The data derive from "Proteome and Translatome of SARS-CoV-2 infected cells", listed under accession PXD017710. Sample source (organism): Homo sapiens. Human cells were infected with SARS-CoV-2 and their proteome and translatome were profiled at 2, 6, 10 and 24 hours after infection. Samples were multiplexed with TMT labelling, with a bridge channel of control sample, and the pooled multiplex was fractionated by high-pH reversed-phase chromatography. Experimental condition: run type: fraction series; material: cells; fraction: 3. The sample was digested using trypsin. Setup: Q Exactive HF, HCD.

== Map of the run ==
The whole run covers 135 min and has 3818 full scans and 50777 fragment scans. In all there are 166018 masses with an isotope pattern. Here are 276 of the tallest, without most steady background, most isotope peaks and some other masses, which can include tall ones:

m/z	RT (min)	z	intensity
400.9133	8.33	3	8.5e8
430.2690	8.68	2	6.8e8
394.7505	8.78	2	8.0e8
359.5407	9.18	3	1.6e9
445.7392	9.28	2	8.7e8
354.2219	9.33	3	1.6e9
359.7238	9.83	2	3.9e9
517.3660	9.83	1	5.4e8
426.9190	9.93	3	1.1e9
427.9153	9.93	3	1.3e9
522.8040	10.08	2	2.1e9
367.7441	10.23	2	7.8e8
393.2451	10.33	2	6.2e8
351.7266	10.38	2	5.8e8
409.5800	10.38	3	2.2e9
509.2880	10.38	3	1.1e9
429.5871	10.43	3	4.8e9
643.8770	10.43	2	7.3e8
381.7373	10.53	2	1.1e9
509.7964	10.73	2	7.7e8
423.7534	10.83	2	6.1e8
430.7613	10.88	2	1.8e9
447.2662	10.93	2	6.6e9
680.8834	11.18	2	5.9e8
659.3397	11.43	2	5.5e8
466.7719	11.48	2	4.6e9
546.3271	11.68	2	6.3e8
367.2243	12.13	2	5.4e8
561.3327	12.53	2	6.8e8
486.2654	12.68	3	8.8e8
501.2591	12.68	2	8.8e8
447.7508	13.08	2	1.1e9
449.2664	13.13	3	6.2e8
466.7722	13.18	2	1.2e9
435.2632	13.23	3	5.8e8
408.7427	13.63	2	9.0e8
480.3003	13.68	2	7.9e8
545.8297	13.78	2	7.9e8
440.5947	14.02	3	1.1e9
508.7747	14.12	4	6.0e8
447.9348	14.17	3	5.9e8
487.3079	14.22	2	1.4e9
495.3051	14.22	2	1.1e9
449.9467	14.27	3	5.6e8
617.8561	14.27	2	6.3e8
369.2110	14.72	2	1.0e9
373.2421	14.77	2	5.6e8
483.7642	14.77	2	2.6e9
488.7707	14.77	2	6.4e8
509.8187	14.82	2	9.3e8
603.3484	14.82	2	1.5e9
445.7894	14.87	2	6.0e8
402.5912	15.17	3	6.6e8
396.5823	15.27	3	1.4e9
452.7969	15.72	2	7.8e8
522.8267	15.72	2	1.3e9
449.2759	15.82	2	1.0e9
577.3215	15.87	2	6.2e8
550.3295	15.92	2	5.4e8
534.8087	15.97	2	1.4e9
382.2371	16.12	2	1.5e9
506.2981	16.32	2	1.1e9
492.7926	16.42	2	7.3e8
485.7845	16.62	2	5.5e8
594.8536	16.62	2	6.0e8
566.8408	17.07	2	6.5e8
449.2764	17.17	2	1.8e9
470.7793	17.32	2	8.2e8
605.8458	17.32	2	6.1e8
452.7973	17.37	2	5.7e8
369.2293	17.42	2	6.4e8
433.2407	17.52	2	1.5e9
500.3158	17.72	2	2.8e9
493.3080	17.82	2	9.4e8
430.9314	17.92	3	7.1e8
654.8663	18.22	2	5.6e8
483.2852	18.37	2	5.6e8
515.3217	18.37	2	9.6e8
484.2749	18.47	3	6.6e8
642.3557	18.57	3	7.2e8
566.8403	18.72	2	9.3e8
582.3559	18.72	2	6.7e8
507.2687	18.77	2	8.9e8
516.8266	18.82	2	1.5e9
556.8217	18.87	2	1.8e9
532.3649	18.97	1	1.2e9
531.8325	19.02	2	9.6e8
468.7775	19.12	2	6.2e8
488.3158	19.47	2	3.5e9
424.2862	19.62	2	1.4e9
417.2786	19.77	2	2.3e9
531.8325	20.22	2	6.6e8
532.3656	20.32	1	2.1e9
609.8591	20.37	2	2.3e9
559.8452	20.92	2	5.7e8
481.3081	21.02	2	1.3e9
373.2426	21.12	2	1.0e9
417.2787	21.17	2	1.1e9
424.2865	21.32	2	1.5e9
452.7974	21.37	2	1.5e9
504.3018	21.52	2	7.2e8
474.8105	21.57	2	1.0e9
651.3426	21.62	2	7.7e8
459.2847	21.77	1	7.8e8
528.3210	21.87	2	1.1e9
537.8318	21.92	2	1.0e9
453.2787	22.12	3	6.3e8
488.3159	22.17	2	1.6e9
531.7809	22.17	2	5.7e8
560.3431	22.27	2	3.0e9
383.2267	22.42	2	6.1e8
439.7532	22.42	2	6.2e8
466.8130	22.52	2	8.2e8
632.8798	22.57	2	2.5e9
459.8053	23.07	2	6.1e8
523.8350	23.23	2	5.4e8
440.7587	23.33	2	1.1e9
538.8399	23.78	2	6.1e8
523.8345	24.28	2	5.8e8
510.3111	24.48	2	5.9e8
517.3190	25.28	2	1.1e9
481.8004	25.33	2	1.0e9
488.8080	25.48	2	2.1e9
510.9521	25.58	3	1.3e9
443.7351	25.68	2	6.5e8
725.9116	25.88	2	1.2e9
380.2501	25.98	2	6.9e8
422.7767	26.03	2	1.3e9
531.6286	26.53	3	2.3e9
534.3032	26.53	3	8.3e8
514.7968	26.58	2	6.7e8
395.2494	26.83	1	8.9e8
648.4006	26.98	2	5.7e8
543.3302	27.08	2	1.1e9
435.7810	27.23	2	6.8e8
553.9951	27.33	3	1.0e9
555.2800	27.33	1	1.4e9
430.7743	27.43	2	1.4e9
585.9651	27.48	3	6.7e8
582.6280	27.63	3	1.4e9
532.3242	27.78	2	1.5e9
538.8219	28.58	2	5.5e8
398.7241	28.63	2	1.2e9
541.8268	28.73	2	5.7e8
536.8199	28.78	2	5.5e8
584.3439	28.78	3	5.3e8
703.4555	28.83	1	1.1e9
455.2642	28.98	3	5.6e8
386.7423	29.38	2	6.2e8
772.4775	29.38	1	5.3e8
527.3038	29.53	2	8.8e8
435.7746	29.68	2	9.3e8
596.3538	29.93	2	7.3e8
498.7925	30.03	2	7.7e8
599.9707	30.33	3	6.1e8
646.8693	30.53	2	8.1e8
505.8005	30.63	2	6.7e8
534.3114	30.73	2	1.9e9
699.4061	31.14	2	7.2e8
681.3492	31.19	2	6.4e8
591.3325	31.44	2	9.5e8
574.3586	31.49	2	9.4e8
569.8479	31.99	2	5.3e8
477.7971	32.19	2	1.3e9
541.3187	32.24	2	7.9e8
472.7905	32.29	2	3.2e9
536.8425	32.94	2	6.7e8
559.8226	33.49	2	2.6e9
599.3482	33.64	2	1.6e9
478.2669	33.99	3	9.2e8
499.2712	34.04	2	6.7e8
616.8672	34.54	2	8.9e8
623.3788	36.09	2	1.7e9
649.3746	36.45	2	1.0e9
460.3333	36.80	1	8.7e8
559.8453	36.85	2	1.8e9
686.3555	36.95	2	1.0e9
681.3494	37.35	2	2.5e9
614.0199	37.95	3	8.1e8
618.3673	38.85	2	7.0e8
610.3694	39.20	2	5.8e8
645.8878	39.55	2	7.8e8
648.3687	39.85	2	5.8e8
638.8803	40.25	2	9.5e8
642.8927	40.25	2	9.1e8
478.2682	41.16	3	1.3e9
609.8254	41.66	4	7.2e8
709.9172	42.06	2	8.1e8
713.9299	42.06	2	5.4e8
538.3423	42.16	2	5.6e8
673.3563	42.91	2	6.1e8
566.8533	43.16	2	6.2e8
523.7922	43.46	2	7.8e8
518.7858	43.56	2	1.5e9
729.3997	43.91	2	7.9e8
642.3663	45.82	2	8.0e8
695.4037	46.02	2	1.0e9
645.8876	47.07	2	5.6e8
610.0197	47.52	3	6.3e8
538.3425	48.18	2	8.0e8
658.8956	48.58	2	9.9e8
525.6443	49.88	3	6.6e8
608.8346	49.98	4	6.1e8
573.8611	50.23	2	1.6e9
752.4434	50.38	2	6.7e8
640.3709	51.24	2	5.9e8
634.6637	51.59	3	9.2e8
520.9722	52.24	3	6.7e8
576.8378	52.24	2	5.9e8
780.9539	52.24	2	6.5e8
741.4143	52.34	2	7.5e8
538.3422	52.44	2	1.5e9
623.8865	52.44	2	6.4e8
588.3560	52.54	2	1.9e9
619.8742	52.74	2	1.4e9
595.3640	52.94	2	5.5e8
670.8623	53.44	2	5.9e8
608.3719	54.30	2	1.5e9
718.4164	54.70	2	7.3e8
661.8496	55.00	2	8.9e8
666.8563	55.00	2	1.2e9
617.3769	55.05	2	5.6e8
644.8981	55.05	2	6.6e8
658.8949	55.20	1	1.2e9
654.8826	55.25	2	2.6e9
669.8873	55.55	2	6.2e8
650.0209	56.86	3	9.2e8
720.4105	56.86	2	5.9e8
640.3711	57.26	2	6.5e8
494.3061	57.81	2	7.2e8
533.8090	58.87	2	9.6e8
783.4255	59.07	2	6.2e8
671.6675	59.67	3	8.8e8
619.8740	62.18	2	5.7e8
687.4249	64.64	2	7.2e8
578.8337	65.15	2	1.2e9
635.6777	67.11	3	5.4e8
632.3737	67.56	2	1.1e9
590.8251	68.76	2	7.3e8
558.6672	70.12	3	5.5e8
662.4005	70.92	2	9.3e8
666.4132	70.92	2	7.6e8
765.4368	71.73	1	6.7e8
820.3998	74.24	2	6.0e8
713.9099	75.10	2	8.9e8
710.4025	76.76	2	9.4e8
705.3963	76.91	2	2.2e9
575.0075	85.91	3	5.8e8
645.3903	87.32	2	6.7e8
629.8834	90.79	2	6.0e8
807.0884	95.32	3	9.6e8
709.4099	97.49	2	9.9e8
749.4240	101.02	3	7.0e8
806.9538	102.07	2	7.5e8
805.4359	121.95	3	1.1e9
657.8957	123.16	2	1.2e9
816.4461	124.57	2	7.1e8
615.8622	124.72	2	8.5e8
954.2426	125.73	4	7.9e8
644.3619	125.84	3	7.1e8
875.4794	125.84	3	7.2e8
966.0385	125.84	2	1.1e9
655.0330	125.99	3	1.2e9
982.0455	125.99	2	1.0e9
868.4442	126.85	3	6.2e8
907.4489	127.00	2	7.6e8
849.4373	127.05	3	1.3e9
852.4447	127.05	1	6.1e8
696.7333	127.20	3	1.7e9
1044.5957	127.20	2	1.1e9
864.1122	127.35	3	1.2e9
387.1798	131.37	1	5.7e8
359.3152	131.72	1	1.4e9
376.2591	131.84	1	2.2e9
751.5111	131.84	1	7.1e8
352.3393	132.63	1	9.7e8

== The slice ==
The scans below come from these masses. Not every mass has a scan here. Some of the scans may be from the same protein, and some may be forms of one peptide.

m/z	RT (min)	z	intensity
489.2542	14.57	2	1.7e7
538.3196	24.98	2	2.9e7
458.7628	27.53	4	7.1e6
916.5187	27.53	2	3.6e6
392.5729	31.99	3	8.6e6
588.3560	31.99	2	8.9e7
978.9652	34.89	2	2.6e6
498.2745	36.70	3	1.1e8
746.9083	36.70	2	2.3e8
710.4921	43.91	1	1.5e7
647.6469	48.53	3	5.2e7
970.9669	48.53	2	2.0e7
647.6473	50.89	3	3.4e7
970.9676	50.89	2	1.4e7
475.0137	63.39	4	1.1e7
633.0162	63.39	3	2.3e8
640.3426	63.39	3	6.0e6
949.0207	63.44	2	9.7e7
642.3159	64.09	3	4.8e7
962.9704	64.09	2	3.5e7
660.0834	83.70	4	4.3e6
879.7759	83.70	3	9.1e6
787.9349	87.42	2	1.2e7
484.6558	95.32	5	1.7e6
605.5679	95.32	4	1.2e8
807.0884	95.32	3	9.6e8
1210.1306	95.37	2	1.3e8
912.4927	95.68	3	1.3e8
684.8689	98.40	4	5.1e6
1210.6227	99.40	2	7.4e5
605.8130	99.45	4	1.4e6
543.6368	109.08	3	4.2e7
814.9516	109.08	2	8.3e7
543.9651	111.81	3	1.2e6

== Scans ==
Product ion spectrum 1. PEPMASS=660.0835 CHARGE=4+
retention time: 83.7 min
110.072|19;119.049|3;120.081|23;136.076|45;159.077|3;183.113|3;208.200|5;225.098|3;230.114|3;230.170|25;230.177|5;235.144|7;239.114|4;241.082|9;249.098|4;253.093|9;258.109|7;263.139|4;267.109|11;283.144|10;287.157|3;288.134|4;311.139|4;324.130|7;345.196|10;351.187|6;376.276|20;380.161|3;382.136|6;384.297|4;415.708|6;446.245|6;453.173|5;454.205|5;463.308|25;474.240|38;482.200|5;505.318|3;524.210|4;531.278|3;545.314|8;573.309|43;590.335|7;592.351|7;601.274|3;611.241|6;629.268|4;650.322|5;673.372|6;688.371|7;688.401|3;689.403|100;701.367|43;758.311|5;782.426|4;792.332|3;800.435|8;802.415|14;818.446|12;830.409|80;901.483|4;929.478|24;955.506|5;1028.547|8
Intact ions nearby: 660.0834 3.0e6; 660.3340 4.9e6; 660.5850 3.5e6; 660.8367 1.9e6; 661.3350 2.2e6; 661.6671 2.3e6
Peak identities: immonium H at 110.072, immonium F at 120.081, immonium Y at 136.076, int. SA at 159.077, int. DH-CO at 225.098, int. SAA at 230.114, intact tag at 230.170, int. VY-CO at 235.144, int. HE-CO at 239.114, int. HE-H2O at 249.098, int. DH at 253.093, int. QE at 258.109, int. VY at 263.139, int. HE at 267.109, int. YF-CO at 283.144, int. YF at 311.139, int. ADH at 324.130, b1+ at 345.196, y1+ at 376.276, int. DHE at 382.136, a2+ at 446.245, int. ADHE at 453.173, y2+ at 463.308, b2+ at 474.240, a3+ at 545.314, b3+ at 573.309, y3+ at 592.351, y10++ at 650.322, a4+ at 673.372, y4+ at 689.403, b4+ at 701.367, y5-H2O+ at 800.435, a5+ at 802.415, y5+ at 818.446, b5+ at 830.409, a6+ at 901.483, b6+ at 929.478, y6+ at 955.506, b7+ at 1028.547
Sequence: [TMT6plex]-DEVQEVVYFSAADHEPESK[TMT6plex]
Probability correct: 99%
Protein: Secernin-1 (SCRN1, Q12765)

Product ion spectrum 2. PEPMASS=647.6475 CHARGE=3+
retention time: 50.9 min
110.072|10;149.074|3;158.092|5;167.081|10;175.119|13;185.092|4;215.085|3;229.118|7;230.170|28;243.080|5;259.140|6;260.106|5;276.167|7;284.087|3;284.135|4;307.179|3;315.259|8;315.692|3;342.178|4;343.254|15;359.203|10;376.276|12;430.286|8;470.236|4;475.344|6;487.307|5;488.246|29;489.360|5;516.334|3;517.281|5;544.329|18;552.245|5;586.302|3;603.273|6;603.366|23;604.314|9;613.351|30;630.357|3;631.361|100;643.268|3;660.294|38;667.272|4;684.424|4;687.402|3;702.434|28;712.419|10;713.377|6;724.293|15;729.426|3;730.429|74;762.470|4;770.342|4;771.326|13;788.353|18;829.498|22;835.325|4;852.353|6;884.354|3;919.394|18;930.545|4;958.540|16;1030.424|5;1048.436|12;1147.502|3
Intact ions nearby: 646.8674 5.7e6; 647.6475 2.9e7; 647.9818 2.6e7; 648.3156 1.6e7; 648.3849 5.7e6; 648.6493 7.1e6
Peak identities: y1-NH3+ at 158.092, y1+ at 175.119, int. VE at 229.118, intact tag at 230.170, y2-NH3+ at 259.140, int. MQ at 260.106, y2+ at 276.167, a1+ at 315.259, b1+ at 343.254, y3-CH4SO+ at 359.203, b2+ at 430.286, b3+ at 487.307, y4-CH4SO+ at 488.246, a4+ at 516.334, b4+ at 544.329, y4+ at 552.245, y5-CH4SO+ at 603.273, a5+ at 603.366, b5-H2O+ at 613.351, b5+ at 631.361, y6-CH4SO+ at 660.294, y5+ at 667.272, a6+ at 702.434, b6-H2O+ at 712.419, y6+ at 724.293, b6+ at 730.429, y7-CH4SO+ at 788.353, b7+ at 829.498, y7-NH3+ at 835.325, y7+ at 852.353, y8-CH4SO+ at 919.394, a8+ at 930.545, b8+ at 958.540, y9-CH4SO+ at 1048.436, y10-CH4SO+ at 1147.502
Sequence: [TMT6plex]-ISGGSVVEMQGDEM[Oxidation]TR
Probability correct: 99%
Protein: Isocitrate dehydrogenase [NADP] cytoplasmic (IDH1, O75874)

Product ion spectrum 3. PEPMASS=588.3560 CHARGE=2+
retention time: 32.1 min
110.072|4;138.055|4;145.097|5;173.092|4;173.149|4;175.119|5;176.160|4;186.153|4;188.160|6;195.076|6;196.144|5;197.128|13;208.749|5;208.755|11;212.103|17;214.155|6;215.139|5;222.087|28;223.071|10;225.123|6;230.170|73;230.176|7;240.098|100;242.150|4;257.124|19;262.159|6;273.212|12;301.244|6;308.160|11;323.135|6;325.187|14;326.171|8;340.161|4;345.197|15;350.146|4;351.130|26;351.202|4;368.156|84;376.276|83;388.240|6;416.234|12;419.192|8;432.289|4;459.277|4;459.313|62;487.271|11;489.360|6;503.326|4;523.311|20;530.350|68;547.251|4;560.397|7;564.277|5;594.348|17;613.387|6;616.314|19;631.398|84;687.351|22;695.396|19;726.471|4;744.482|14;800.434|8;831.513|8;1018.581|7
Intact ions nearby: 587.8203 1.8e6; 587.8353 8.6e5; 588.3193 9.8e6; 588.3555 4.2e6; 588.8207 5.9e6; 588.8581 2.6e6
Peak identities: intact tag at 230.170, b1+ at 345.197, y1+ at 376.276, a2+ at 388.240, b2+ at 416.234, a3+ at 459.277, b3+ at 487.271, y2+ at 489.360, y3+ at 560.397, b4+ at 616.314, b5+ at 687.351, b6+ at 800.434, y6+ at 831.513
Sequence: [TMT6plex]-DAAEAIK[TMT6plex]
Probability correct: 99%
Protein: Isocitrate dehydrogenase [NADP] cytoplasmic (IDH1, O75874)

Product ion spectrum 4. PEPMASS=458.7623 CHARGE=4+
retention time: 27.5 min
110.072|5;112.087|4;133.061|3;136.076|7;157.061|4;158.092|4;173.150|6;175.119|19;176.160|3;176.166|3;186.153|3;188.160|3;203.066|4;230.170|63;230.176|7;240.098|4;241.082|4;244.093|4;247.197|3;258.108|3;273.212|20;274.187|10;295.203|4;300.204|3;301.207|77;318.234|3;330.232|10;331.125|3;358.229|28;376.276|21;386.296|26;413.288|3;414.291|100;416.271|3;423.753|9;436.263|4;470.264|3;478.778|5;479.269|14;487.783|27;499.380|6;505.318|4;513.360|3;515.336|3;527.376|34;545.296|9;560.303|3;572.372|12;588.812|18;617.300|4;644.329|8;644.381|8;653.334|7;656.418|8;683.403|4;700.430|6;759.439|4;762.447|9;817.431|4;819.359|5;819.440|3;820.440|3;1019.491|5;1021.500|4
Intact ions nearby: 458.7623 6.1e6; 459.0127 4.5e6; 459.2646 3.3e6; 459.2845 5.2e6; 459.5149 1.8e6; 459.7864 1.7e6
Peak identities: immonium R-NH3 at 112.087, int. SD at 203.066, intact tag at 230.170, int. QE-H2O at 240.098, int. DQ at 244.093, int. QE at 258.108, a1+ at 273.212, y3++ at 295.203, b1+ at 301.207, int. SDQ at 331.125, y1+ at 376.276, a2+ at 386.296, b2+ at 414.291, y5++ at 423.753, y6-H2O++ at 478.778, y6-NH3++ at 479.269, y6++ at 487.783, a3+ at 499.380, b3+ at 527.376, y7++ at 545.296, y3-NH3+ at 572.372, y8++ at 588.812, y9-H2O++ at 644.329, y9++ at 653.334, b4+ at 656.418, y4-NH3+ at 700.430
Sequence: [TMT6plex]-AIIESDQEQGRK[TMT6plex]
Probability correct: 99%
Protein: Secernin-1 (SCRN1, Q12765)

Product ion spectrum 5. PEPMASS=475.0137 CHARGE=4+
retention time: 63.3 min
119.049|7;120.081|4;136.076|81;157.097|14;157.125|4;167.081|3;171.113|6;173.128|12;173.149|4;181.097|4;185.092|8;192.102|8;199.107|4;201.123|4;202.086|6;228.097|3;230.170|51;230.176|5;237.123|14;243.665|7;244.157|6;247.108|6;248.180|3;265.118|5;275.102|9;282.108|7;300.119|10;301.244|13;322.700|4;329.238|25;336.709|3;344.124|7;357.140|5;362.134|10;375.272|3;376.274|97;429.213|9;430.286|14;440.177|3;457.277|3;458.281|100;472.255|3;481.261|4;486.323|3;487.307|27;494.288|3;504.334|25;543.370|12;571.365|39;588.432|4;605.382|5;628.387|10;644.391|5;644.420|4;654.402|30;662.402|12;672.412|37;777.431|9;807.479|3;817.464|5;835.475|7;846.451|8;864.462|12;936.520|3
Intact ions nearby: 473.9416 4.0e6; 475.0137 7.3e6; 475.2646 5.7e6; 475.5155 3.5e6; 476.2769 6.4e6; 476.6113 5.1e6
Peak identities: immonium Y at 136.076, int. PS-CO at 157.097, int. PS-H2O at 167.081, int. TP-CO at 171.113, int. TP-H2O at 181.097, int. PS at 185.092, int. TP at 199.107, intact tag at 230.170, int. TY-CO at 237.123, y2-NH3++ at 244.157, int. TY-H2O at 247.108, int. TY at 265.118, int. PSD-H2O at 282.108, int. PSD at 300.119, a1+ at 301.244, y4-H2O++ at 322.700, b1+ at 329.238, int. PSDG at 357.140, y1+ at 376.274, a2+ at 430.286, b2+ at 458.281, y7-H2O++ at 472.255, y7++ at 481.261, y2-H2O+ at 486.323, y2-NH3+ at 487.307, y2+ at 504.334, a3+ at 543.370, b3+ at 571.365, y3+ at 605.382, y4-H2O+ at 644.391, a4+ at 644.420, b4-H2O+ at 654.402, y4+ at 662.402, b4+ at 672.412, y5+ at 777.431, a5+ at 807.479, b5-H2O+ at 817.464, b5+ at 835.475, y6-H2O+ at 846.451, y6+ at 864.462, b6+ at 936.520
Sequence: [TMT6plex]-VEITYTPSDGTQK[TMT6plex]
Probability correct: 99%
Protein: Isocitrate dehydrogenase [NADP] cytoplasmic (IDH1, O75874)

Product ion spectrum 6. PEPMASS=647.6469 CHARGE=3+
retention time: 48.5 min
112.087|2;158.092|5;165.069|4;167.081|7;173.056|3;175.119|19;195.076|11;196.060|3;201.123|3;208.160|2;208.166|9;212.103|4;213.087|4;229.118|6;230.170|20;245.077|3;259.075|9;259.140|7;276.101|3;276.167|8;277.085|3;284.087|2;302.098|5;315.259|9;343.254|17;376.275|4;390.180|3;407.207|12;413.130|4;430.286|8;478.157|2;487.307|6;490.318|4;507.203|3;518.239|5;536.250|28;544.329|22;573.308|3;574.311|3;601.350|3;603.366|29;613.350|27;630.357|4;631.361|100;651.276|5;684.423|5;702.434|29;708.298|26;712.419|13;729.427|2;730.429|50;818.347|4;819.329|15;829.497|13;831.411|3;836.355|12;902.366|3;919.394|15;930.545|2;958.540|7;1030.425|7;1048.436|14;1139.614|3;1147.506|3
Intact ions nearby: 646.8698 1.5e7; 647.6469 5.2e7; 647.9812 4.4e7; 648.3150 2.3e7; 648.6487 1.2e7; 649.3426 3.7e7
Same precursor as scan 2, but 2 min earlier. A modification may sit on another residue here, which would move the fragments between the two sites. The peaks in common include that scan's b3+, b4+, b5+, b6+, b7+, b8+, y1+ and y2+.
Peak identities: immonium R-NH3 at 112.087, y1-NH3+ at 158.092, int. GD at 173.056, y1+ at 175.119, int. VE-CO at 201.123, int. VE at 229.118, intact tag at 230.170, int. DE at 245.077, int. EM[Oxidation]-H2O at 259.075, y2-NH3+ at 259.140, int. M[Oxidation]Q at 276.101, y2+ at 276.167, int. EM[Oxidation] at 277.085, int. GDE-H2O at 284.087, int. GDE at 302.098, a1+ at 315.259, b1+ at 343.254, y3-NH3+ at 390.180, y3+ at 407.207, b2+ at 430.286, b3+ at 487.307, y4-H2O+ at 518.239, y4+ at 536.250, b4+ at 544.329, a5+ at 603.366, b5-H2O+ at 613.350, b5+ at 631.361, y5+ at 651.276, a6+ at 702.434, y6+ at 708.298, b6-H2O+ at 712.419, b6+ at 730.429, y7-H2O+ at 818.347, y7-NH3+ at 819.329, b7+ at 829.497, y7+ at 836.355, y8-CH4SO+ at 919.394, a8+ at 930.545, b8+ at 958.540, y9-CH4SO+ at 1048.436, y10-CH4SO+ at 1147.506
Sequence: [TMT6plex]-ISGGSVVEM[Oxidation]QGDEMTR
Probability correct: 99%
Protein: Isocitrate dehydrogenase [NADP] cytoplasmic (IDH1, O75874)

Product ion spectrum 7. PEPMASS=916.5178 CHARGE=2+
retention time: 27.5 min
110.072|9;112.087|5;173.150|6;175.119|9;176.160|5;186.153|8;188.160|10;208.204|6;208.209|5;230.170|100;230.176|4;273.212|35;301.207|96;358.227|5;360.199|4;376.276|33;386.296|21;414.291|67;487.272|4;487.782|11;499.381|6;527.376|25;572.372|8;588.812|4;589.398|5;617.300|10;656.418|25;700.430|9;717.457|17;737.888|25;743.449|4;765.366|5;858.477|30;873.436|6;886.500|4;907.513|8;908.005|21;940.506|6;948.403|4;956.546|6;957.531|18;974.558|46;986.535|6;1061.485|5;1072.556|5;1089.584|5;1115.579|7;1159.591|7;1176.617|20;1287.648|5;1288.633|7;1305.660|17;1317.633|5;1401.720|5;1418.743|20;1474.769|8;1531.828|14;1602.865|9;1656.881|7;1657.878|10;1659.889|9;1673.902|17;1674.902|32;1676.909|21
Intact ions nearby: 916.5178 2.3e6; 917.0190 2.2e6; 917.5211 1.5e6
The same neutral mass as scan 4, at another charge and at about the same time. Recurring here: scan 4's b1+, b2+, b3+, b4+, y1+, y6++ and y8++.
Peak identities: immonium R-NH3 at 112.087, intact tag at 230.170, a1+ at 273.212, b1+ at 301.207, y1+ at 376.276, a2+ at 386.296, b2+ at 414.291, y6++ at 487.782, a3+ at 499.381, b3+ at 527.376, y3-NH3+ at 572.372, y8++ at 588.812, y3+ at 589.398, b4+ at 656.418, y4-NH3+ at 700.430, y4+ at 717.457, b5+ at 743.449, b6+ at 858.477, precursor-H2O++ at 907.513, precursor-NH3++ at 908.005, y6-H2O+ at 956.546, y6-NH3+ at 957.531, y6+ at 974.558, b7+ at 986.535, y7-NH3+ at 1072.556, y7+ at 1089.584, b8+ at 1115.579, y8-NH3+ at 1159.591, y8+ at 1176.617, y9-H2O+ at 1287.648, y9-NH3+ at 1288.633, y9+ at 1305.660, y10-NH3+ at 1401.720, y10+ at 1418.743, y11+ at 1531.828
Sequence: [TMT6plex]-AIIESDQEQGRK[TMT6plex]
Probability correct: 99%
Protein: Secernin-1 (SCRN1, Q12765)

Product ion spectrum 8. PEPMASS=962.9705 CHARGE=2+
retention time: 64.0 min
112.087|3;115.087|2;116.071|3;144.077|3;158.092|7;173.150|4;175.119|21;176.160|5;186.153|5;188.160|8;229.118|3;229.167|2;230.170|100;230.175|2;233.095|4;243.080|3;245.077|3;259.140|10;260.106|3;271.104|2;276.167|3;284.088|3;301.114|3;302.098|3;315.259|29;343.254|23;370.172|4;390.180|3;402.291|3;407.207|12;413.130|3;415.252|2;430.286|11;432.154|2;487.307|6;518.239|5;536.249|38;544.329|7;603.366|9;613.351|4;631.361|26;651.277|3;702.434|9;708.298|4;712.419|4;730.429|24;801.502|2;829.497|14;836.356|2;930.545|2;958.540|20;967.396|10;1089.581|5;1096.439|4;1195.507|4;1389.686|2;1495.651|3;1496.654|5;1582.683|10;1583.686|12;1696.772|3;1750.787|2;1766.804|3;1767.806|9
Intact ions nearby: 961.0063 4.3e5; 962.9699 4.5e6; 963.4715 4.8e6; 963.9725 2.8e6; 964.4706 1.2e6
Relative to scan 6, this peptide measures about 15.99 Da lighter. Recurring here: that scan's b8+, y1+, y2+, y3+, y4+, y5+, y6+ and y7+.
Peak identities: immonium R-NH3 at 112.087, y1-NH3+ at 158.092, y1+ at 175.119, int. VE at 229.118, intact tag at 230.170, int. MT at 233.095, int. DE at 245.077, y2-NH3+ at 259.140, int. MQ at 260.106, y2+ at 276.167, int. GDE-H2O at 284.088, int. QGD at 301.114, int. GDE at 302.098, a1+ at 315.259, b1+ at 343.254, y3-NH3+ at 390.180, a2+ at 402.291, y3+ at 407.207, b2+ at 430.286, int. MQGD at 432.154, b3+ at 487.307, y4-H2O+ at 518.239, y4+ at 536.249, b4+ at 544.329, a5+ at 603.366, b5-H2O+ at 613.351, b5+ at 631.361, y5+ at 651.277, a6+ at 702.434, y6+ at 708.298, b6-H2O+ at 712.419, b6+ at 730.429, a7+ at 801.502, b7+ at 829.497, y7+ at 836.356, a8+ at 930.545, b8+ at 958.540, y8+ at 967.396, b9+ at 1089.581, y9+ at 1096.439, y10+ at 1195.507, b12+ at 1389.686, y14+ at 1495.651, y14+ 13C at 1496.654, y15+ at 1582.683, y15+ 13C at 1583.686
Sequence: [TMT6plex]-ISGGSVVEMQGDEMTR
Probability correct: 99%
Protein: Isocitrate dehydrogenase [NADP] cytoplasmic (IDH1, O75874)

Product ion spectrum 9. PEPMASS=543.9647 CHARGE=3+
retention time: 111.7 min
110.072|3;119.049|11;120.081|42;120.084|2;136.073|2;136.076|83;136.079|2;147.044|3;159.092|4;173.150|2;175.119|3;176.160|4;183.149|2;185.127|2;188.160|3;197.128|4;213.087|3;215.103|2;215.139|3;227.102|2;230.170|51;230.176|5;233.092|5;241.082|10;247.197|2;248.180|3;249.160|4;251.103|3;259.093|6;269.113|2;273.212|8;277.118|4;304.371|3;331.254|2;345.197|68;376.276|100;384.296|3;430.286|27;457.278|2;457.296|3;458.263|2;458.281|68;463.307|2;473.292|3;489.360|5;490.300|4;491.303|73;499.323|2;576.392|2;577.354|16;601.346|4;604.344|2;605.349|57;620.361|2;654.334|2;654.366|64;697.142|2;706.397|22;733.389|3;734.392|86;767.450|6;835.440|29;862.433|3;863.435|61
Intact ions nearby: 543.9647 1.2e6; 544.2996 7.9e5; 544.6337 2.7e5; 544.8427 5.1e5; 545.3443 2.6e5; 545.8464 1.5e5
Peak identities: immonium F at 120.081, immonium Y at 136.076, intact tag at 230.170, int. Q[Deamidated]E-H2O at 241.082, int. Q[Deamidated]E at 259.093, int. FQ[Deamidated] at 277.118, b1+ at 345.197, y1+ at 376.276, a2+ at 430.286, b2+ at 458.281, y2-H2O+ at 473.292, y2+ at 491.303, a3+ at 577.354, b3+ at 605.349, y3+ at 654.366, a4+ at 706.397, b4+ at 734.392, y4+ at 767.450, a5+ at 835.440, b5+ at 863.435
Sequence: [TMT6plex]-DIFQ[Deamidated]EIYDK[TMT6plex]
Probability correct: 99%
Protein: Isocitrate dehydrogenase [NADP] cytoplasmic (IDH1, O75874)

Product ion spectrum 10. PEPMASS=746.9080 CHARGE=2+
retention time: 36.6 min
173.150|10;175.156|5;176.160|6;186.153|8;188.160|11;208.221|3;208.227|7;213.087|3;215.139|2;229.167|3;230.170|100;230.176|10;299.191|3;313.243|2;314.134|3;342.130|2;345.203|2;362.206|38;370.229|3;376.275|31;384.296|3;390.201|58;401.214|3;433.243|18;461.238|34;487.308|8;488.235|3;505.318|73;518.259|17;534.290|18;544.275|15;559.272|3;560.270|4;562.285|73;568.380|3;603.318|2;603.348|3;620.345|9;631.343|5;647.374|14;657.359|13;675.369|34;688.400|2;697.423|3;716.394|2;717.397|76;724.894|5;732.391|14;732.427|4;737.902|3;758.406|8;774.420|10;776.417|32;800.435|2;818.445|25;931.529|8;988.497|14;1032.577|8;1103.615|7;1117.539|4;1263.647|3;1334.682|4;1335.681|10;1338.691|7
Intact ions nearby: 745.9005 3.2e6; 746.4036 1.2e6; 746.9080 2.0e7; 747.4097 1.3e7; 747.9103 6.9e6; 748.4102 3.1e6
Peak identities: int. PD at 213.087, int. TI at 215.139, intact tag at 230.170, int. TPD at 314.134, int. PDE at 342.130, a1+ at 362.206, y1+ at 376.275, b1+ at 390.201, y5-NH3++ at 401.214, a2+ at 433.243, b2+ at 461.238, y2-H2O+ at 487.308, y2+ at 505.318, a3+ at 534.290, b3-H2O+ at 544.275, b3+ at 562.285, y3-NH3+ at 603.318, y3+ at 620.345, a4+ at 647.374, b4-H2O+ at 657.359, b4+ at 675.369, y4+ at 717.397, precursor-H2O++ at 737.902, b5-H2O+ at 758.406, b5+ at 776.417, y5-H2O+ at 800.435, y5+ at 818.445, y6+ at 931.529, b7+ at 988.497, y7+ at 1032.577, y8+ at 1103.615, b8+ at 1117.539
Sequence: [TMT6plex]-C[Carbamidomethyl]ATITPDEK[TMT6plex]
Probability correct: 99%
Protein: Isocitrate dehydrogenase [NADP] cytoplasmic (IDH1, O75874)

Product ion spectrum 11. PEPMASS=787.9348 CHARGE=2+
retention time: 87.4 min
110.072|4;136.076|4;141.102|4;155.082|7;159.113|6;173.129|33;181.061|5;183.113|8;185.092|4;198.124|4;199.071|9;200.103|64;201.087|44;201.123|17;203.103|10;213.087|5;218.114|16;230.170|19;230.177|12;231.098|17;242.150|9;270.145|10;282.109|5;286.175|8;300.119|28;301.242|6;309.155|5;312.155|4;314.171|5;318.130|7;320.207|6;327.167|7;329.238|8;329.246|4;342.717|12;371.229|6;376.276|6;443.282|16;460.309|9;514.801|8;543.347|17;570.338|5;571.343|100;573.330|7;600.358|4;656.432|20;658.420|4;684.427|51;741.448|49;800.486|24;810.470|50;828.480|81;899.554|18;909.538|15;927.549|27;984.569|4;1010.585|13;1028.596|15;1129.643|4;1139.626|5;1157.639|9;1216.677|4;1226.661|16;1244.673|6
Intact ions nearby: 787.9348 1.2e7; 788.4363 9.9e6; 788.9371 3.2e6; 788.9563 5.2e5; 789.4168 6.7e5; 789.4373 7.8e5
Peak identities: int. VT-CO at 173.129, int. VT-H2O at 183.113, y2-H2O+ at 200.103, y2-NH3+ at 201.087, int. VT at 201.123, int. TE-CO at 203.103, int. TE-H2O at 213.087, y2+ at 218.114, intact tag at 230.170, int. TE at 231.098, int. QI at 242.150, int. TES-H2O at 300.119, a1+ at 301.242, y3-NH3+ at 314.171, int. TES at 318.130, b1+ at 329.238, b2+ at 443.282, a3+ at 543.347, b3+ at 571.343, a4+ at 656.432, b4+ at 684.427, b5+ at 741.448, a6+ at 800.486, b6-H2O+ at 810.470, b6+ at 828.480, a7+ at 899.554, b7-H2O+ at 909.538, b7+ at 927.549, b8-H2O+ at 1010.585, b8+ at 1028.596, a9+ at 1129.643, b9-H2O+ at 1139.626, b9+ at 1157.639, a10+ at 1216.677, b10-H2O+ at 1226.661, b10+ at 1244.673
Sequence: [TMT6plex]-VNQIGSVTESLQA
Probability correct: 75%
Also possible: [TMT6plex]-VNQIGSVTESIQA [25%]
I/L variants: identical fragment masses.
Protein: Alpha-enolase (ENO1, P06733) (or a close relative)

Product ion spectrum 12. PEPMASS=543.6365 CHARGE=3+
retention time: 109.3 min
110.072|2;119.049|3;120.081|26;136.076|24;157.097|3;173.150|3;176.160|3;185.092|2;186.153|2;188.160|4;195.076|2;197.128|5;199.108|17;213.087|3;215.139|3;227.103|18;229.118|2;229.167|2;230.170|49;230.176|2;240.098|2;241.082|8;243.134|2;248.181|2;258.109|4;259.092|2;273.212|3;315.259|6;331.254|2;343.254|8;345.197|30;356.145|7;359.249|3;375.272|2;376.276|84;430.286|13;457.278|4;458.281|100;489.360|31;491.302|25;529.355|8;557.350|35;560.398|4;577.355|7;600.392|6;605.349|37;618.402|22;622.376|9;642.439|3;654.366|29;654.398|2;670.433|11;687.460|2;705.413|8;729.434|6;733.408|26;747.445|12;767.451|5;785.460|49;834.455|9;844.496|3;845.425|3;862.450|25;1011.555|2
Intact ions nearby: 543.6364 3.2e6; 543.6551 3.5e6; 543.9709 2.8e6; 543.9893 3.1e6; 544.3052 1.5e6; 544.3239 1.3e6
Relative to scan 9, this peptide measures about 0.98 Da lighter. The peaks in common include scan 9's b1+, b2+, b3+, y1+, y2+, y3+ and y4+. Shifted by that mass: scan 9's b4+ to 733.408, b5+ to 862.450.
Peak identities: immonium F at 120.081, immonium Y at 136.076, int. EI-CO at 215.139, intact tag at 230.170, int. QE-H2O at 240.098, int. EI at 243.134, int. QE at 258.109, b1+ at 345.197, y1-NH3+ at 359.249, y1+ at 376.276, a2+ at 430.286, b2+ at 458.281, y2+ at 491.302, a3+ at 577.355, b3+ at 605.349, y3+ at 654.366, a4+ at 705.413, b4+ at 733.408, y4+ at 767.451, a5+ at 834.455, b5-NH3+ at 845.425, b5+ at 862.450
Sequence: [TMT6plex]-DIFQEIYDK[TMT6plex]
Probability correct: 99%
Protein: Isocitrate dehydrogenase [NADP] cytoplasmic (IDH1, O75874)
Probably mixed in: [TMT6plex]-IDVLDPEELK[TMT6plex]/3 at m/z 543.66, with y2+ at 489.360, b3+ at 557.350, y3+ at 618.402, b4+ at 670.433, y4+ at 747.445, b5+ at 785.460, y5+ at 844.496, b7+ at 1011.555

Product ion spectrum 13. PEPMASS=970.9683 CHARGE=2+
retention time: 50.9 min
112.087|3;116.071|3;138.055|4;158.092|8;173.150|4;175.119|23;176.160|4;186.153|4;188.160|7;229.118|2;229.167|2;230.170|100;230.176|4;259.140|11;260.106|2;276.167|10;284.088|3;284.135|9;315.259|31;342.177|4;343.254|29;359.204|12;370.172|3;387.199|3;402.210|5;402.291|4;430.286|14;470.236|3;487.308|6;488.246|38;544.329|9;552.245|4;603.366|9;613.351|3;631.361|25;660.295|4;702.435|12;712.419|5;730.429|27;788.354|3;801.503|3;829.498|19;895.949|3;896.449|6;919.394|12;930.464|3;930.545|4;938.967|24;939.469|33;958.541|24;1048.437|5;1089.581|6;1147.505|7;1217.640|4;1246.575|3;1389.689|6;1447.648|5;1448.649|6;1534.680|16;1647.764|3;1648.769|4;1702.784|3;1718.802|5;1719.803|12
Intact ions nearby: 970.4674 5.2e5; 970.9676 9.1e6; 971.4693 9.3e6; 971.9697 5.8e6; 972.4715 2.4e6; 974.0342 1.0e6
The same neutral mass as scan 2, in a different charge state and at about the same time. The peaks in common include scan 2's b4+, b5+, b6+, b7+, b8+, y1+, y2+ and y4+.
Peak identities: immonium R-NH3 at 112.087, y1-NH3+ at 158.092, y1+ at 175.119, int. VE at 229.118, intact tag at 230.170, y2-NH3+ at 259.140, int. MQ at 260.106, y2+ at 276.167, a1+ at 315.259, b1+ at 343.254, y3-CH4SO+ at 359.204, a2+ at 402.291, b2+ at 430.286, b3+ at 487.308, y4-CH4SO+ at 488.246, b4+ at 544.329, y4+ at 552.245, a5+ at 603.366, b5-H2O+ at 613.351, b5+ at 631.361, y6-CH4SO+ at 660.295, a6+ at 702.435, b6-H2O+ at 712.419, b6+ at 730.429, y7-CH4SO+ at 788.354, a7+ at 801.503, b7+ at 829.498, y8-CH4SO+ at 919.394, a8+ at 930.545, precursor-CH4SO++ at 938.967, precursor-CH4SO++ 13C at 939.469, b8+ at 958.541, y9-CH4SO+ at 1048.437, b9+ at 1089.581, y10-CH4SO+ at 1147.505, b10+ at 1217.640, y11-CH4SO+ at 1246.575, b12+ at 1389.689, y14-CH4SO+ at 1447.648, y14-CH4SO+ 13C at 1448.649, y15-CH4SO+ at 1534.680, b14-H2O+ at 1647.764, b14-H2O+ 13C at 1648.769
Sequence: [TMT6plex]-ISGGSVVEMQGDEM[Oxidation]TR
Probability correct: 99%
Protein: Isocitrate dehydrogenase [NADP] cytoplasmic (IDH1, O75874)

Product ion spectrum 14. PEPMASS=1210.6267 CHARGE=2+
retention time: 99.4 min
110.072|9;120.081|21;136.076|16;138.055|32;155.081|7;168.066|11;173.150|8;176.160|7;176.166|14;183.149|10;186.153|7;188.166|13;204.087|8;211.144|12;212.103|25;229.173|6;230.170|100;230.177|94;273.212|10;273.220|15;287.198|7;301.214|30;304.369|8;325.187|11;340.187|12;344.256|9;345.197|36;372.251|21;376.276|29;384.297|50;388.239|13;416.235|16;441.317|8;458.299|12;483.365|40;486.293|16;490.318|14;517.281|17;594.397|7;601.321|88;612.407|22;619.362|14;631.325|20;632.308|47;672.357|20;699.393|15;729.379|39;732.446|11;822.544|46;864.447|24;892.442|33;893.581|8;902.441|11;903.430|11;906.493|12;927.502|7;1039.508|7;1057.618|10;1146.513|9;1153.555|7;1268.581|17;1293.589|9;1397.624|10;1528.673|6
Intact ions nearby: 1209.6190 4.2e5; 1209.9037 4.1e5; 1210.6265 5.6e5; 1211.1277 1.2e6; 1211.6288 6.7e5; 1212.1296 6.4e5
Peak identities: immonium F at 120.081, intact tag at 230.170, b1+ at 345.197, y1+ at 376.276, a2+ at 388.239, b2+ at 416.235, y2+ at 490.318, b3+ at 517.281, y3+ at 619.362, b4+ at 632.308, y4+ at 732.446, b7+ at 903.430, b10+ at 1146.513, b11+ at 1293.589
Sequence: [TMT6plex]-DATN[Deamidated]VGDEGGFAPNILENK[TMT6plex]
Probability correct: 90%
Protein: Alpha-enolase (ENO1, P06733)

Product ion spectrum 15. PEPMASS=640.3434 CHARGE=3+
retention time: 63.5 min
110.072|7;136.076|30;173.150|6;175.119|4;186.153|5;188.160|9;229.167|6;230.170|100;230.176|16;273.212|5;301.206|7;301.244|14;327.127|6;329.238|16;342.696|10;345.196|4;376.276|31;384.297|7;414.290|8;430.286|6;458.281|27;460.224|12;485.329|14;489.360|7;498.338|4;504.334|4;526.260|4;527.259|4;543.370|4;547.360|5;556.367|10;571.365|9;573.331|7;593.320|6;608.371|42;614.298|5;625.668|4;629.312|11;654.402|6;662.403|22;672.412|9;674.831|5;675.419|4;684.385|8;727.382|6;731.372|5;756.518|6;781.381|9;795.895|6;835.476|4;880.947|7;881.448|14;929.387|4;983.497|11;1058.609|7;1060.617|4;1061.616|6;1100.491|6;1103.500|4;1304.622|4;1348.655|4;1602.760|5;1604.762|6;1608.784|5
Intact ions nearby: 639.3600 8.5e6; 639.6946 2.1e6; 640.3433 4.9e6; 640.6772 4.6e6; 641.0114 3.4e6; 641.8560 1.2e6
Compared with scan 5, the neutral mass is about 21.98 Da heavier. Recurring here: that scan's b1+, b2+, b3+, b4+, b5+, y1+, y2+ and y4+.
Peak identities: immonium Y at 136.076, intact tag at 230.170, a1+ at 301.244, b1+ at 329.238, y1+ at 376.276, a2+ at 430.286, b2+ at 458.281, y2+ at 504.334, a3+ at 543.370, b3+ at 571.365, b4-H2O+ at 654.402, y4+ at 662.403, b4+ at 672.412, y10++ at 674.831, y11++ at 731.372, y12++ at 795.895, b5+ at 835.476, y7+ at 983.497, y10+ at 1348.655
Sequence: [TMT6plex]-VEITYTPSDGTQK[TMT6plex] with a sodium ion in place of a proton (+21.982 Da) (unlocalised)
Probability correct: 90%
Protein: Isocitrate dehydrogenase [NADP] cytoplasmic (IDH1, O75874)

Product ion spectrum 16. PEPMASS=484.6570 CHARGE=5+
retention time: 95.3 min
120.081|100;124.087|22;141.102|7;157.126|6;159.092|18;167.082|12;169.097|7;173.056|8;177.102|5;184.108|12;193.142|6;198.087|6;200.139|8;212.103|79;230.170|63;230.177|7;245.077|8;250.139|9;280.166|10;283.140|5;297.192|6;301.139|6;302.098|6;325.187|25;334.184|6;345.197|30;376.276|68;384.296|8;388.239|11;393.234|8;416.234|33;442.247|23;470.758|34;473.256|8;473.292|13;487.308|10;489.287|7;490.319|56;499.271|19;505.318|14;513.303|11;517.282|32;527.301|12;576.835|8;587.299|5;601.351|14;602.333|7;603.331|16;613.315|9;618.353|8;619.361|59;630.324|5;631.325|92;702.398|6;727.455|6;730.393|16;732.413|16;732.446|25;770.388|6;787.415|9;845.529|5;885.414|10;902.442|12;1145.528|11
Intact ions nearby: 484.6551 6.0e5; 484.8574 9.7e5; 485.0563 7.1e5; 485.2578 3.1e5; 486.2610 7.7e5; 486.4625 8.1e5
Relative to scan 14, this peptide measures about 0.99 Da lighter. Recurring here: scan 14's b1+, b2+, b3+, y1+, y2+, y3+ and y4+. Shifted by that mass: scan 14's b4+ to 631.325, b7+ to 902.442, b10+ to 1145.528.
Peak identities: immonium F at 120.081, int. AP-CO at 141.102, int. AP at 169.097, int. GD at 173.056, int. PN-CO at 184.108, int. PN at 212.103, intact tag at 230.170, int. DE at 245.077, int. APN at 283.140, int. GDE at 302.098, int. PNI at 325.187, b1+ at 345.197, y1+ at 376.276, a2+ at 388.239, b2+ at 416.234, y2-NH3+ at 473.292, a3+ at 489.287, y2+ at 490.319, b3-H2O+ at 499.271, b3+ at 517.282, y3-H2O+ at 601.351, y3-NH3+ at 602.333, a4+ at 603.331, b4-H2O+ at 613.315, y3+ at 619.361, b4+ at 631.325, a5+ at 702.398, b5+ at 730.393, y4+ at 732.446, b6-NH3+ at 770.388, b6+ at 787.415, y5+ at 845.529, b7-NH3+ at 885.414, b7+ at 902.442, b10+ at 1145.528
Sequence: [TMT6plex]-DATNVGDEGGFAPNILENK[TMT6plex]
Probability correct: 99%
Protein: Alpha-enolase (ENO1, P06733)

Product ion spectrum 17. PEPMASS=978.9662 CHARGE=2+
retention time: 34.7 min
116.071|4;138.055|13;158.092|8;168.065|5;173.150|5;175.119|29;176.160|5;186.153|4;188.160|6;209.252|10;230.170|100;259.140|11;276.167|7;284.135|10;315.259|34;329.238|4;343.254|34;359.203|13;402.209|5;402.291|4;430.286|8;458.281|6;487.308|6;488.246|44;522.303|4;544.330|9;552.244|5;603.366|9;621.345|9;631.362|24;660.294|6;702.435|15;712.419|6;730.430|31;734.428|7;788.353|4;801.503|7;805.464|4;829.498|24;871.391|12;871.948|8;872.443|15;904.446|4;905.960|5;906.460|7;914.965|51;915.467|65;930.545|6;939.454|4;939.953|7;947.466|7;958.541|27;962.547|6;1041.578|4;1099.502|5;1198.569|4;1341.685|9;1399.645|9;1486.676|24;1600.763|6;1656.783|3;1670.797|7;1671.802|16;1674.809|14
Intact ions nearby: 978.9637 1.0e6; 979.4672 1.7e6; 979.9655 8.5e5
Compared with scan 13, the neutral mass is about 16.00 Da heavier. Shared peaks include scan 13's b4+, b5+, b6+, b7+, b8+, y1+, y2+ and y4+.
Peak identities: y1-NH3+ at 158.092, y1+ at 175.119, intact tag at 230.170, y2-NH3+ at 259.140, y2+ at 276.167, a1+ at 315.259, b1+ at 343.254, y3-CH4SO+ at 359.203, a2+ at 402.291, b2+ at 430.286, b3+ at 487.308, y4-CH4SO+ at 488.246, b4+ at 544.330, y4+ at 552.244, a5+ at 603.366, b5+ at 631.362, y6-CH4SO+ at 660.294, a6+ at 702.435, b6-H2O+ at 712.419, b6+ at 730.430, y7-CH4SO+ at 788.353, a7+ at 801.503, b7+ at 829.498, a8+ at 930.545, b8+ at 958.541, b9-CH4SO+ at 1041.578, b12-CH4SO+ at 1341.685
Sequence: [TMT6plex]-ISGGSVVEM[Oxidation]QGDEM[Oxidation]TR
Probability correct: 99%
Protein: Isocitrate dehydrogenase [NADP] cytoplasmic (IDH1, O75874)

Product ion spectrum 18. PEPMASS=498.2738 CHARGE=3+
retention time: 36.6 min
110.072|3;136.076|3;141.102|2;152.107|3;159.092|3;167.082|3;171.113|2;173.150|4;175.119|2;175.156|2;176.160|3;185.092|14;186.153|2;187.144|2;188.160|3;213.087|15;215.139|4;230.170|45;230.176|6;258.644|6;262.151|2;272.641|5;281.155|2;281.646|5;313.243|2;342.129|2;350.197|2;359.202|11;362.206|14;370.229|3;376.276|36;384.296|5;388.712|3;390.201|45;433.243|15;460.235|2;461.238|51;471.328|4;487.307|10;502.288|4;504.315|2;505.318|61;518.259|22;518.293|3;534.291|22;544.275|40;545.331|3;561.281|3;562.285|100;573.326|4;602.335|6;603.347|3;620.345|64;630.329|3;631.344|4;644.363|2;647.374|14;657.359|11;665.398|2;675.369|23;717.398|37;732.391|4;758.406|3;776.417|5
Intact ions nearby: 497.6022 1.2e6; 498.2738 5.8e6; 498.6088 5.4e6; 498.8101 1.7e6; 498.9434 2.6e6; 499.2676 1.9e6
The same neutral mass as scan 10, at another charge and at about the same time. The peaks in common include scan 10's b2+, b3+, b4+, b5+, y1+, y2+, y3+ and y4+.
Peak identities: int. PD-CO at 185.092, int. TI-CO at 187.144, int. PD at 213.087, int. TI at 215.139, intact tag at 230.170, int. PDE at 342.129, y4-H2O++ at 350.197, y4++ at 359.202, a1+ at 362.206, y1+ at 376.276, b1+ at 390.201, a2+ at 433.243, b2+ at 461.238, y2-H2O+ at 487.307, y2+ at 505.318, a3+ at 534.291, b3-H2O+ at 544.275, b3+ at 562.285, y3-H2O+ at 602.335, y3+ at 620.345, a4+ at 647.374, b4-H2O+ at 657.359, b4+ at 675.369, y4+ at 717.398, b5-H2O+ at 758.406, b5+ at 776.417
Sequence: [TMT6plex]-C[Carbamidomethyl]ATITPDEK[TMT6plex]
Probability correct: 99%
Protein: Isocitrate dehydrogenase [NADP] cytoplasmic (IDH1, O75874)

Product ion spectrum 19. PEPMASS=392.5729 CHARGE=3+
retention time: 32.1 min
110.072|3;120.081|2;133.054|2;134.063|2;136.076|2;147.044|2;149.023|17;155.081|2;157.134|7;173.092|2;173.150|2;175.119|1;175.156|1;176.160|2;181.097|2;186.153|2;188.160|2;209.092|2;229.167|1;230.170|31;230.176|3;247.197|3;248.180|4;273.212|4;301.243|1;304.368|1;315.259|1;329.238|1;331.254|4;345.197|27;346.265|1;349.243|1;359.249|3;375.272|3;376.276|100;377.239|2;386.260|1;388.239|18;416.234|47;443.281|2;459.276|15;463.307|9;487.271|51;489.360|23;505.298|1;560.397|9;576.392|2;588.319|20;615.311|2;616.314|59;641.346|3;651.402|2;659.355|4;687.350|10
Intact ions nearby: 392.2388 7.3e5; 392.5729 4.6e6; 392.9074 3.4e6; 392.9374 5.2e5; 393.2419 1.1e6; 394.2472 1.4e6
Same neutral mass as scan 3, in a different charge state and at about the same time. The peaks in common include scan 3's b1+, b2+, b3+, b4+, b5+, y1+, y2+ and y3+.
Peak identities: intact tag at 230.170, b1+ at 345.197, y1-NH3+ at 359.249, y1+ at 376.276, a2+ at 388.239, b2+ at 416.234, a3+ at 459.276, b3+ at 487.271, y2+ at 489.360, y3+ at 560.397, a4+ at 588.319, b4+ at 616.314, a5+ at 659.355, b5+ at 687.350
Sequence: [TMT6plex]-DAAEAIK[TMT6plex]
Probability correct: 99%
Protein: Isocitrate dehydrogenase [NADP] cytoplasmic (IDH1, O75874)

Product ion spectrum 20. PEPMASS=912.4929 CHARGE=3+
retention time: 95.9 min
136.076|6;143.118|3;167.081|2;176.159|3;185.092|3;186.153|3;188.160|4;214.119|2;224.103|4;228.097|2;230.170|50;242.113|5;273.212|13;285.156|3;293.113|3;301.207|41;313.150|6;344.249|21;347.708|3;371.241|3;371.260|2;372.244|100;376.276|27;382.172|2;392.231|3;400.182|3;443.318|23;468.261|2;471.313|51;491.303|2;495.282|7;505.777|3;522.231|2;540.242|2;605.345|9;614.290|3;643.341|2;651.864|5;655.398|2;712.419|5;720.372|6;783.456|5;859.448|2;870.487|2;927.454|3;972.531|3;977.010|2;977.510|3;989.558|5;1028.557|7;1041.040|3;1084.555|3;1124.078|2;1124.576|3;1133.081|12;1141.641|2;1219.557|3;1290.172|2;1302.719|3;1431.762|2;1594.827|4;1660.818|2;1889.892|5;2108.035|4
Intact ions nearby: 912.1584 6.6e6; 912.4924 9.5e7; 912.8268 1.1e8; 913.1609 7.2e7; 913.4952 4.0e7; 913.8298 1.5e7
Peak identities: immonium Y at 136.076, int. PS-H2O at 167.081, int. PS at 185.092, int. PSG-H2O at 224.103, intact tag at 230.170, int. PSG at 242.113, a1+ at 273.212, int. YE at 293.113, b1+ at 301.207, int. PSGA at 313.150, a2+ at 344.249, b2+ at 372.244, y1+ at 376.276, int. PSGAS at 400.182, a3+ at 443.318, b3+ at 471.313, y2+ at 491.303, y6++ at 495.282, y3+ at 605.345, y9++ at 651.864, b5+ at 655.398, b6+ at 712.419, y4+ at 720.372, b7+ at 783.456, y5-NH3+ at 859.448, b8+ at 870.487, y6-NH3+ at 972.531, y15++ at 977.010, y15++ 13C at 977.510, y6+ at 989.558, b10+ at 1028.557, y17++ at 1041.040, y18++ at 1084.555, y19-H2O++ at 1124.078, y19-NH3++ at 1124.576, y19++ at 1133.081, b11+ at 1141.641, y9+ at 1302.719, y10+ at 1431.762, y11+ at 1594.827
Sequence: [TMT6plex]-AAVPSGASTGIYEALELRDNDK[TMT6plex]
Probability correct: 99%
Protein: Alpha-enolase (ENO1, P06733)

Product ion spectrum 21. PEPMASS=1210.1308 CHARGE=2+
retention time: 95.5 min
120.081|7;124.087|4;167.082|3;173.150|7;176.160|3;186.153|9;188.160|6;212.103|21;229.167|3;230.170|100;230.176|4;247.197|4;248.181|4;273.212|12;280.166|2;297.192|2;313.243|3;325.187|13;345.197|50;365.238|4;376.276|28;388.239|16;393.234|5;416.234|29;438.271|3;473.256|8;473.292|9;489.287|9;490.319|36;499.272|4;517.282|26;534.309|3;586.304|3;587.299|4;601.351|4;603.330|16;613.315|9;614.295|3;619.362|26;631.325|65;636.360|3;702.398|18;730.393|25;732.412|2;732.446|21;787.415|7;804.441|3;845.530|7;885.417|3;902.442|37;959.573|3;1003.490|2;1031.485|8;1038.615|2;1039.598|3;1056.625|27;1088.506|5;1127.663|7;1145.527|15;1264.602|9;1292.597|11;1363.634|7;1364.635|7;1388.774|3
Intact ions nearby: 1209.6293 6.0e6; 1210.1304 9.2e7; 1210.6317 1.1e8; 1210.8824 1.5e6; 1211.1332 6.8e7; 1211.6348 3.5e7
The same neutral mass as scan 16, in a different charge state and at about the same time. Recurring here: scan 16's b6+, b7+, b10+, y1+, y2+, y3+, y4+ and y5+.
Peak identities: immonium F at 120.081, int. PN at 212.103, intact tag at 230.170, int. PNI at 325.187, b1+ at 345.197, y1+ at 376.276, a2+ at 388.239, b2+ at 416.234, int. PNIL at 438.271, y2-NH3+ at 473.292, a3+ at 489.287, y2+ at 490.319, b3-H2O+ at 499.272, b3+ at 517.282, y3-H2O+ at 601.351, a4+ at 603.330, b4-H2O+ at 613.315, b4-NH3+ at 614.295, y3+ at 619.362, b4+ at 631.325, a5+ at 702.398, b5+ at 730.393, y4+ at 732.446, b6+ at 787.415, y5+ at 845.530, b7-NH3+ at 885.417, b7+ at 902.442, y6+ at 959.573, a8+ at 1003.490, b8+ at 1031.485, y7-H2O+ at 1038.615, y7-NH3+ at 1039.598, y7+ at 1056.625, b9+ at 1088.506, y8+ at 1127.663, b10+ at 1145.527, a11+ at 1264.602, b11+ at 1292.597, b12+ at 1363.634, b12+ 13C at 1364.635, y11+ at 1388.774
Sequence: [TMT6plex]-DATNVGDEGGFAPNILENK[TMT6plex]
Probability correct: 99%
Protein: Alpha-enolase (ENO1, P06733)

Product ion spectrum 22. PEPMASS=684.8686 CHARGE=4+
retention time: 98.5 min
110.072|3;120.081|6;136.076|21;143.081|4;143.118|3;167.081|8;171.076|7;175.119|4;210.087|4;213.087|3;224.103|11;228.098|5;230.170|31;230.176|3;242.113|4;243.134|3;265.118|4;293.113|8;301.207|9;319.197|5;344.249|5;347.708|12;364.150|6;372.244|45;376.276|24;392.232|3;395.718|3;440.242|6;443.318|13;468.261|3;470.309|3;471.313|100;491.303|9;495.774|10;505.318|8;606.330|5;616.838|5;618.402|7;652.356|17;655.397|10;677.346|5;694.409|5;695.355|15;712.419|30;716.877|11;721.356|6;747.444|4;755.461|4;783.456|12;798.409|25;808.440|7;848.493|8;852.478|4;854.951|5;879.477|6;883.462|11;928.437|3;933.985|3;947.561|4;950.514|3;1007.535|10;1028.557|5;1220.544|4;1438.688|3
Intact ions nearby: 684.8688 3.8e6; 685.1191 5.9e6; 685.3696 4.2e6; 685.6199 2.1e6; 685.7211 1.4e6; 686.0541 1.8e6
Against scan 20, this peptide measures about 0.99 Da heavier. Shared peaks include scan 20's b2+, b3+, b5+, b6+, b7+, b10+, y1+ and y2+. Shifted by that mass, divided by the ion's charge: scan 20's y3+ to 606.330, y4+ to 721.356, y6++ to 495.774, y9++ to 652.356.
Peak identities: immonium Y at 136.076, int. PSG-H2O at 224.103, intact tag at 230.170, int. PSG at 242.113, int. LE at 243.134, int. YE-CO at 265.118, int. YE at 293.113, b1+ at 301.207, a2+ at 344.249, int. YEA at 364.150, b2+ at 372.244, y1+ at 376.276, a3+ at 443.318, b3+ at 471.313, y2+ at 491.303, y6++ at 495.774, y3+ at 606.330, y8++ at 616.838, y9++ at 652.356, b5+ at 655.397, b6-H2O+ at 694.409, b6+ at 712.419, y10++ at 716.877, y4+ at 721.356, a7+ at 755.461, b7+ at 783.456, y11++ at 798.409, b8-H2O+ at 852.478, y12++ at 854.951, y13++ at 883.462, y14++ at 933.985, b10+ at 1028.557
Sequence: [TMT6plex]-AAVPSGASTGIYEALELRDN[Deamidated]DK[TMT6plex]
Probability correct: 99%
Protein: Alpha-enolase (ENO1, P06733)

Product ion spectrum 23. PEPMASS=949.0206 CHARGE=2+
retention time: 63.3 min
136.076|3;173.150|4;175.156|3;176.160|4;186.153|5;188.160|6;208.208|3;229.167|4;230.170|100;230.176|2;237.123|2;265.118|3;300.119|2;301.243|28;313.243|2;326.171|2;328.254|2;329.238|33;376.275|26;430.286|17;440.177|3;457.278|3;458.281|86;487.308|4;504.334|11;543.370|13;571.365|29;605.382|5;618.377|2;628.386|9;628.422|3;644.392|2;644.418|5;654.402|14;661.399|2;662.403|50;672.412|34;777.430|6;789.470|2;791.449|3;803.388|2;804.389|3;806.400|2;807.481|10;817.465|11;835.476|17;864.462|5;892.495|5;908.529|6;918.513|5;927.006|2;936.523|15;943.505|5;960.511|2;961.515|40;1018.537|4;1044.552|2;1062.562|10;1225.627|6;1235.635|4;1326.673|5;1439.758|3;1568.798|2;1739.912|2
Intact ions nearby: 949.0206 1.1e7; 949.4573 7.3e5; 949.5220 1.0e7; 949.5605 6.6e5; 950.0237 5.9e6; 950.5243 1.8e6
The same neutral mass as scan 5, in a different charge state and at about the same time. Recurring here: scan 5's b5+, b6+, y1+, y2+, y3+, y4+, y5+ and y6+.
Peak identities: immonium Y at 136.076, intact tag at 230.170, int. TY-CO at 237.123, int. TY at 265.118, int. PSD at 300.119, a1+ at 301.243, b1+ at 329.238, y1+ at 376.275, a2+ at 430.286, b2+ at 458.281, y2-NH3+ at 487.308, y2+ at 504.334, a3+ at 543.370, b3+ at 571.365, y3+ at 605.382, y4-H2O+ at 644.392, a4+ at 644.418, b4-H2O+ at 654.402, y4+ at 662.403, b4+ at 672.412, y5+ at 777.430, a5+ at 807.481, b5-H2O+ at 817.465, b5+ at 835.476, y6+ at 864.462, a6+ at 908.529, b6-H2O+ at 918.513, b6+ at 936.523, y7-H2O+ at 943.505, y7+ at 961.515, y8-H2O+ at 1044.552, y8+ at 1062.562, y9+ at 1225.627, b9+ at 1235.635, y10+ at 1326.673, y11+ at 1439.758, y12+ at 1568.798
Sequence: [TMT6plex]-VEITYTPSDGTQK[TMT6plex]
Probability correct: 99%
Protein: Isocitrate dehydrogenase [NADP] cytoplasmic (IDH1, O75874)

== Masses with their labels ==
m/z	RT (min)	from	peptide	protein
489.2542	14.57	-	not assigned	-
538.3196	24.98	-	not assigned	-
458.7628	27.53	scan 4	[TMT6plex]-AIIESDQEQGRK[TMT6plex]	SCRN1
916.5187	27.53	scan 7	[TMT6plex]-AIIESDQEQGRK[TMT6plex]	SCRN1
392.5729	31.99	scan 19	[TMT6plex]-DAAEAIK[TMT6plex]	IDH1
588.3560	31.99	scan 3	[TMT6plex]-DAAEAIK[TMT6plex]	IDH1
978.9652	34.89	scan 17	[TMT6plex]-ISGGSVVEM[Oxidation]QGDEM[Oxidation]TR	IDH1
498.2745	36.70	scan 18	[TMT6plex]-C[Carbamidomethyl]ATITPDEK[TMT6plex]	IDH1
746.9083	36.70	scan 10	[TMT6plex]-C[Carbamidomethyl]ATITPDEK[TMT6plex]	IDH1
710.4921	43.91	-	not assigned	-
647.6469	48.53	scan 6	[TMT6plex]-ISGGSVVEM[Oxidation]QGDEMTR	IDH1
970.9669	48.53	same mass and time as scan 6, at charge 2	[TMT6plex]-ISGGSVVEM[Oxidation]QGDEMTR	IDH1
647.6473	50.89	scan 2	[TMT6plex]-ISGGSVVEMQGDEM[Oxidation]TR	IDH1
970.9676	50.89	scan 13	[TMT6plex]-ISGGSVVEMQGDEM[Oxidation]TR	IDH1
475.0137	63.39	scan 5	[TMT6plex]-VEITYTPSDGTQK[TMT6plex]	IDH1
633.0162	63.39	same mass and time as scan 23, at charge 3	[TMT6plex]-VEITYTPSDGTQK[TMT6plex]	IDH1
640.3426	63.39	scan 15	[TMT6plex]-VEITYTPSDGTQK[TMT6plex] plus a sodium ion in place of a proton (+21.982 Da), site not determined	IDH1
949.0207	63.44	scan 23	[TMT6plex]-VEITYTPSDGTQK[TMT6plex]	IDH1
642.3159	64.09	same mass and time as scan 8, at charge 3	[TMT6plex]-ISGGSVVEMQGDEMTR	IDH1
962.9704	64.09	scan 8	[TMT6plex]-ISGGSVVEMQGDEMTR	IDH1
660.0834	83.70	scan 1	[TMT6plex]-DEVQEVVYFSAADHEPESK[TMT6plex]	SCRN1
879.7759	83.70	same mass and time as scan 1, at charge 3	[TMT6plex]-DEVQEVVYFSAADHEPESK[TMT6plex]	SCRN1
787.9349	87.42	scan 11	[TMT6plex]-VNQIGSVTESLQA (I or L uncertain)	ENO1 (or a close relative)
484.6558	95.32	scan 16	[TMT6plex]-DATNVGDEGGFAPNILENK[TMT6plex]	ENO1
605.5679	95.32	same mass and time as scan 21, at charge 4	[TMT6plex]-DATNVGDEGGFAPNILENK[TMT6plex]	ENO1
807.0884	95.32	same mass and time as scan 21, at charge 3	[TMT6plex]-DATNVGDEGGFAPNILENK[TMT6plex]	ENO1
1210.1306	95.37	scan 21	[TMT6plex]-DATNVGDEGGFAPNILENK[TMT6plex]	ENO1
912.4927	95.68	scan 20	[TMT6plex]-AAVPSGASTGIYEALELRDNDK[TMT6plex]	ENO1
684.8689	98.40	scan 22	[TMT6plex]-AAVPSGASTGIYEALELRDN[Deamidated]DK[TMT6plex]	ENO1
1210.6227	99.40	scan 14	[TMT6plex]-DATN[Deamidated]VGDEGGFAPNILENK[TMT6plex]	ENO1
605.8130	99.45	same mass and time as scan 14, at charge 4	[TMT6plex]-DATN[Deamidated]VGDEGGFAPNILENK[TMT6plex]	ENO1
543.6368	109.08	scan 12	[TMT6plex]-DIFQEIYDK[TMT6plex]	IDH1
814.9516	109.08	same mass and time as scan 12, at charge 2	[TMT6plex]-DIFQEIYDK[TMT6plex]	IDH1
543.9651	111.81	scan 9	[TMT6plex]-DIFQ[Deamidated]EIYDK[TMT6plex]	IDH1

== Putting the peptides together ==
- Scans 1, 4 and 7: 2 peptides of Secernin-1 (SCRN1, Q12765). These scans cover residues 33-51 and 356-367 of its 414 residues.
- Scans 2, 3, 5, 6, 8, 9, 10, 12, 13, 15, 17, 18, 19 and 23: 5 peptides of Isocitrate dehydrogenase [NADP] cytoplasmic (IDH1, O75874). These scans cover residues 5-20, 59-65, 73-81, 152-164 and 225-233 of its 414 residues.
- Scans 11, 14, 16, 20, 21 and 22: 3 peptides of Alpha-enolase (ENO1, P06733). These scans cover residues 33-54, 203-221 and 344-356 of its 434 residues. 1 of the peptides could also come from a close relative.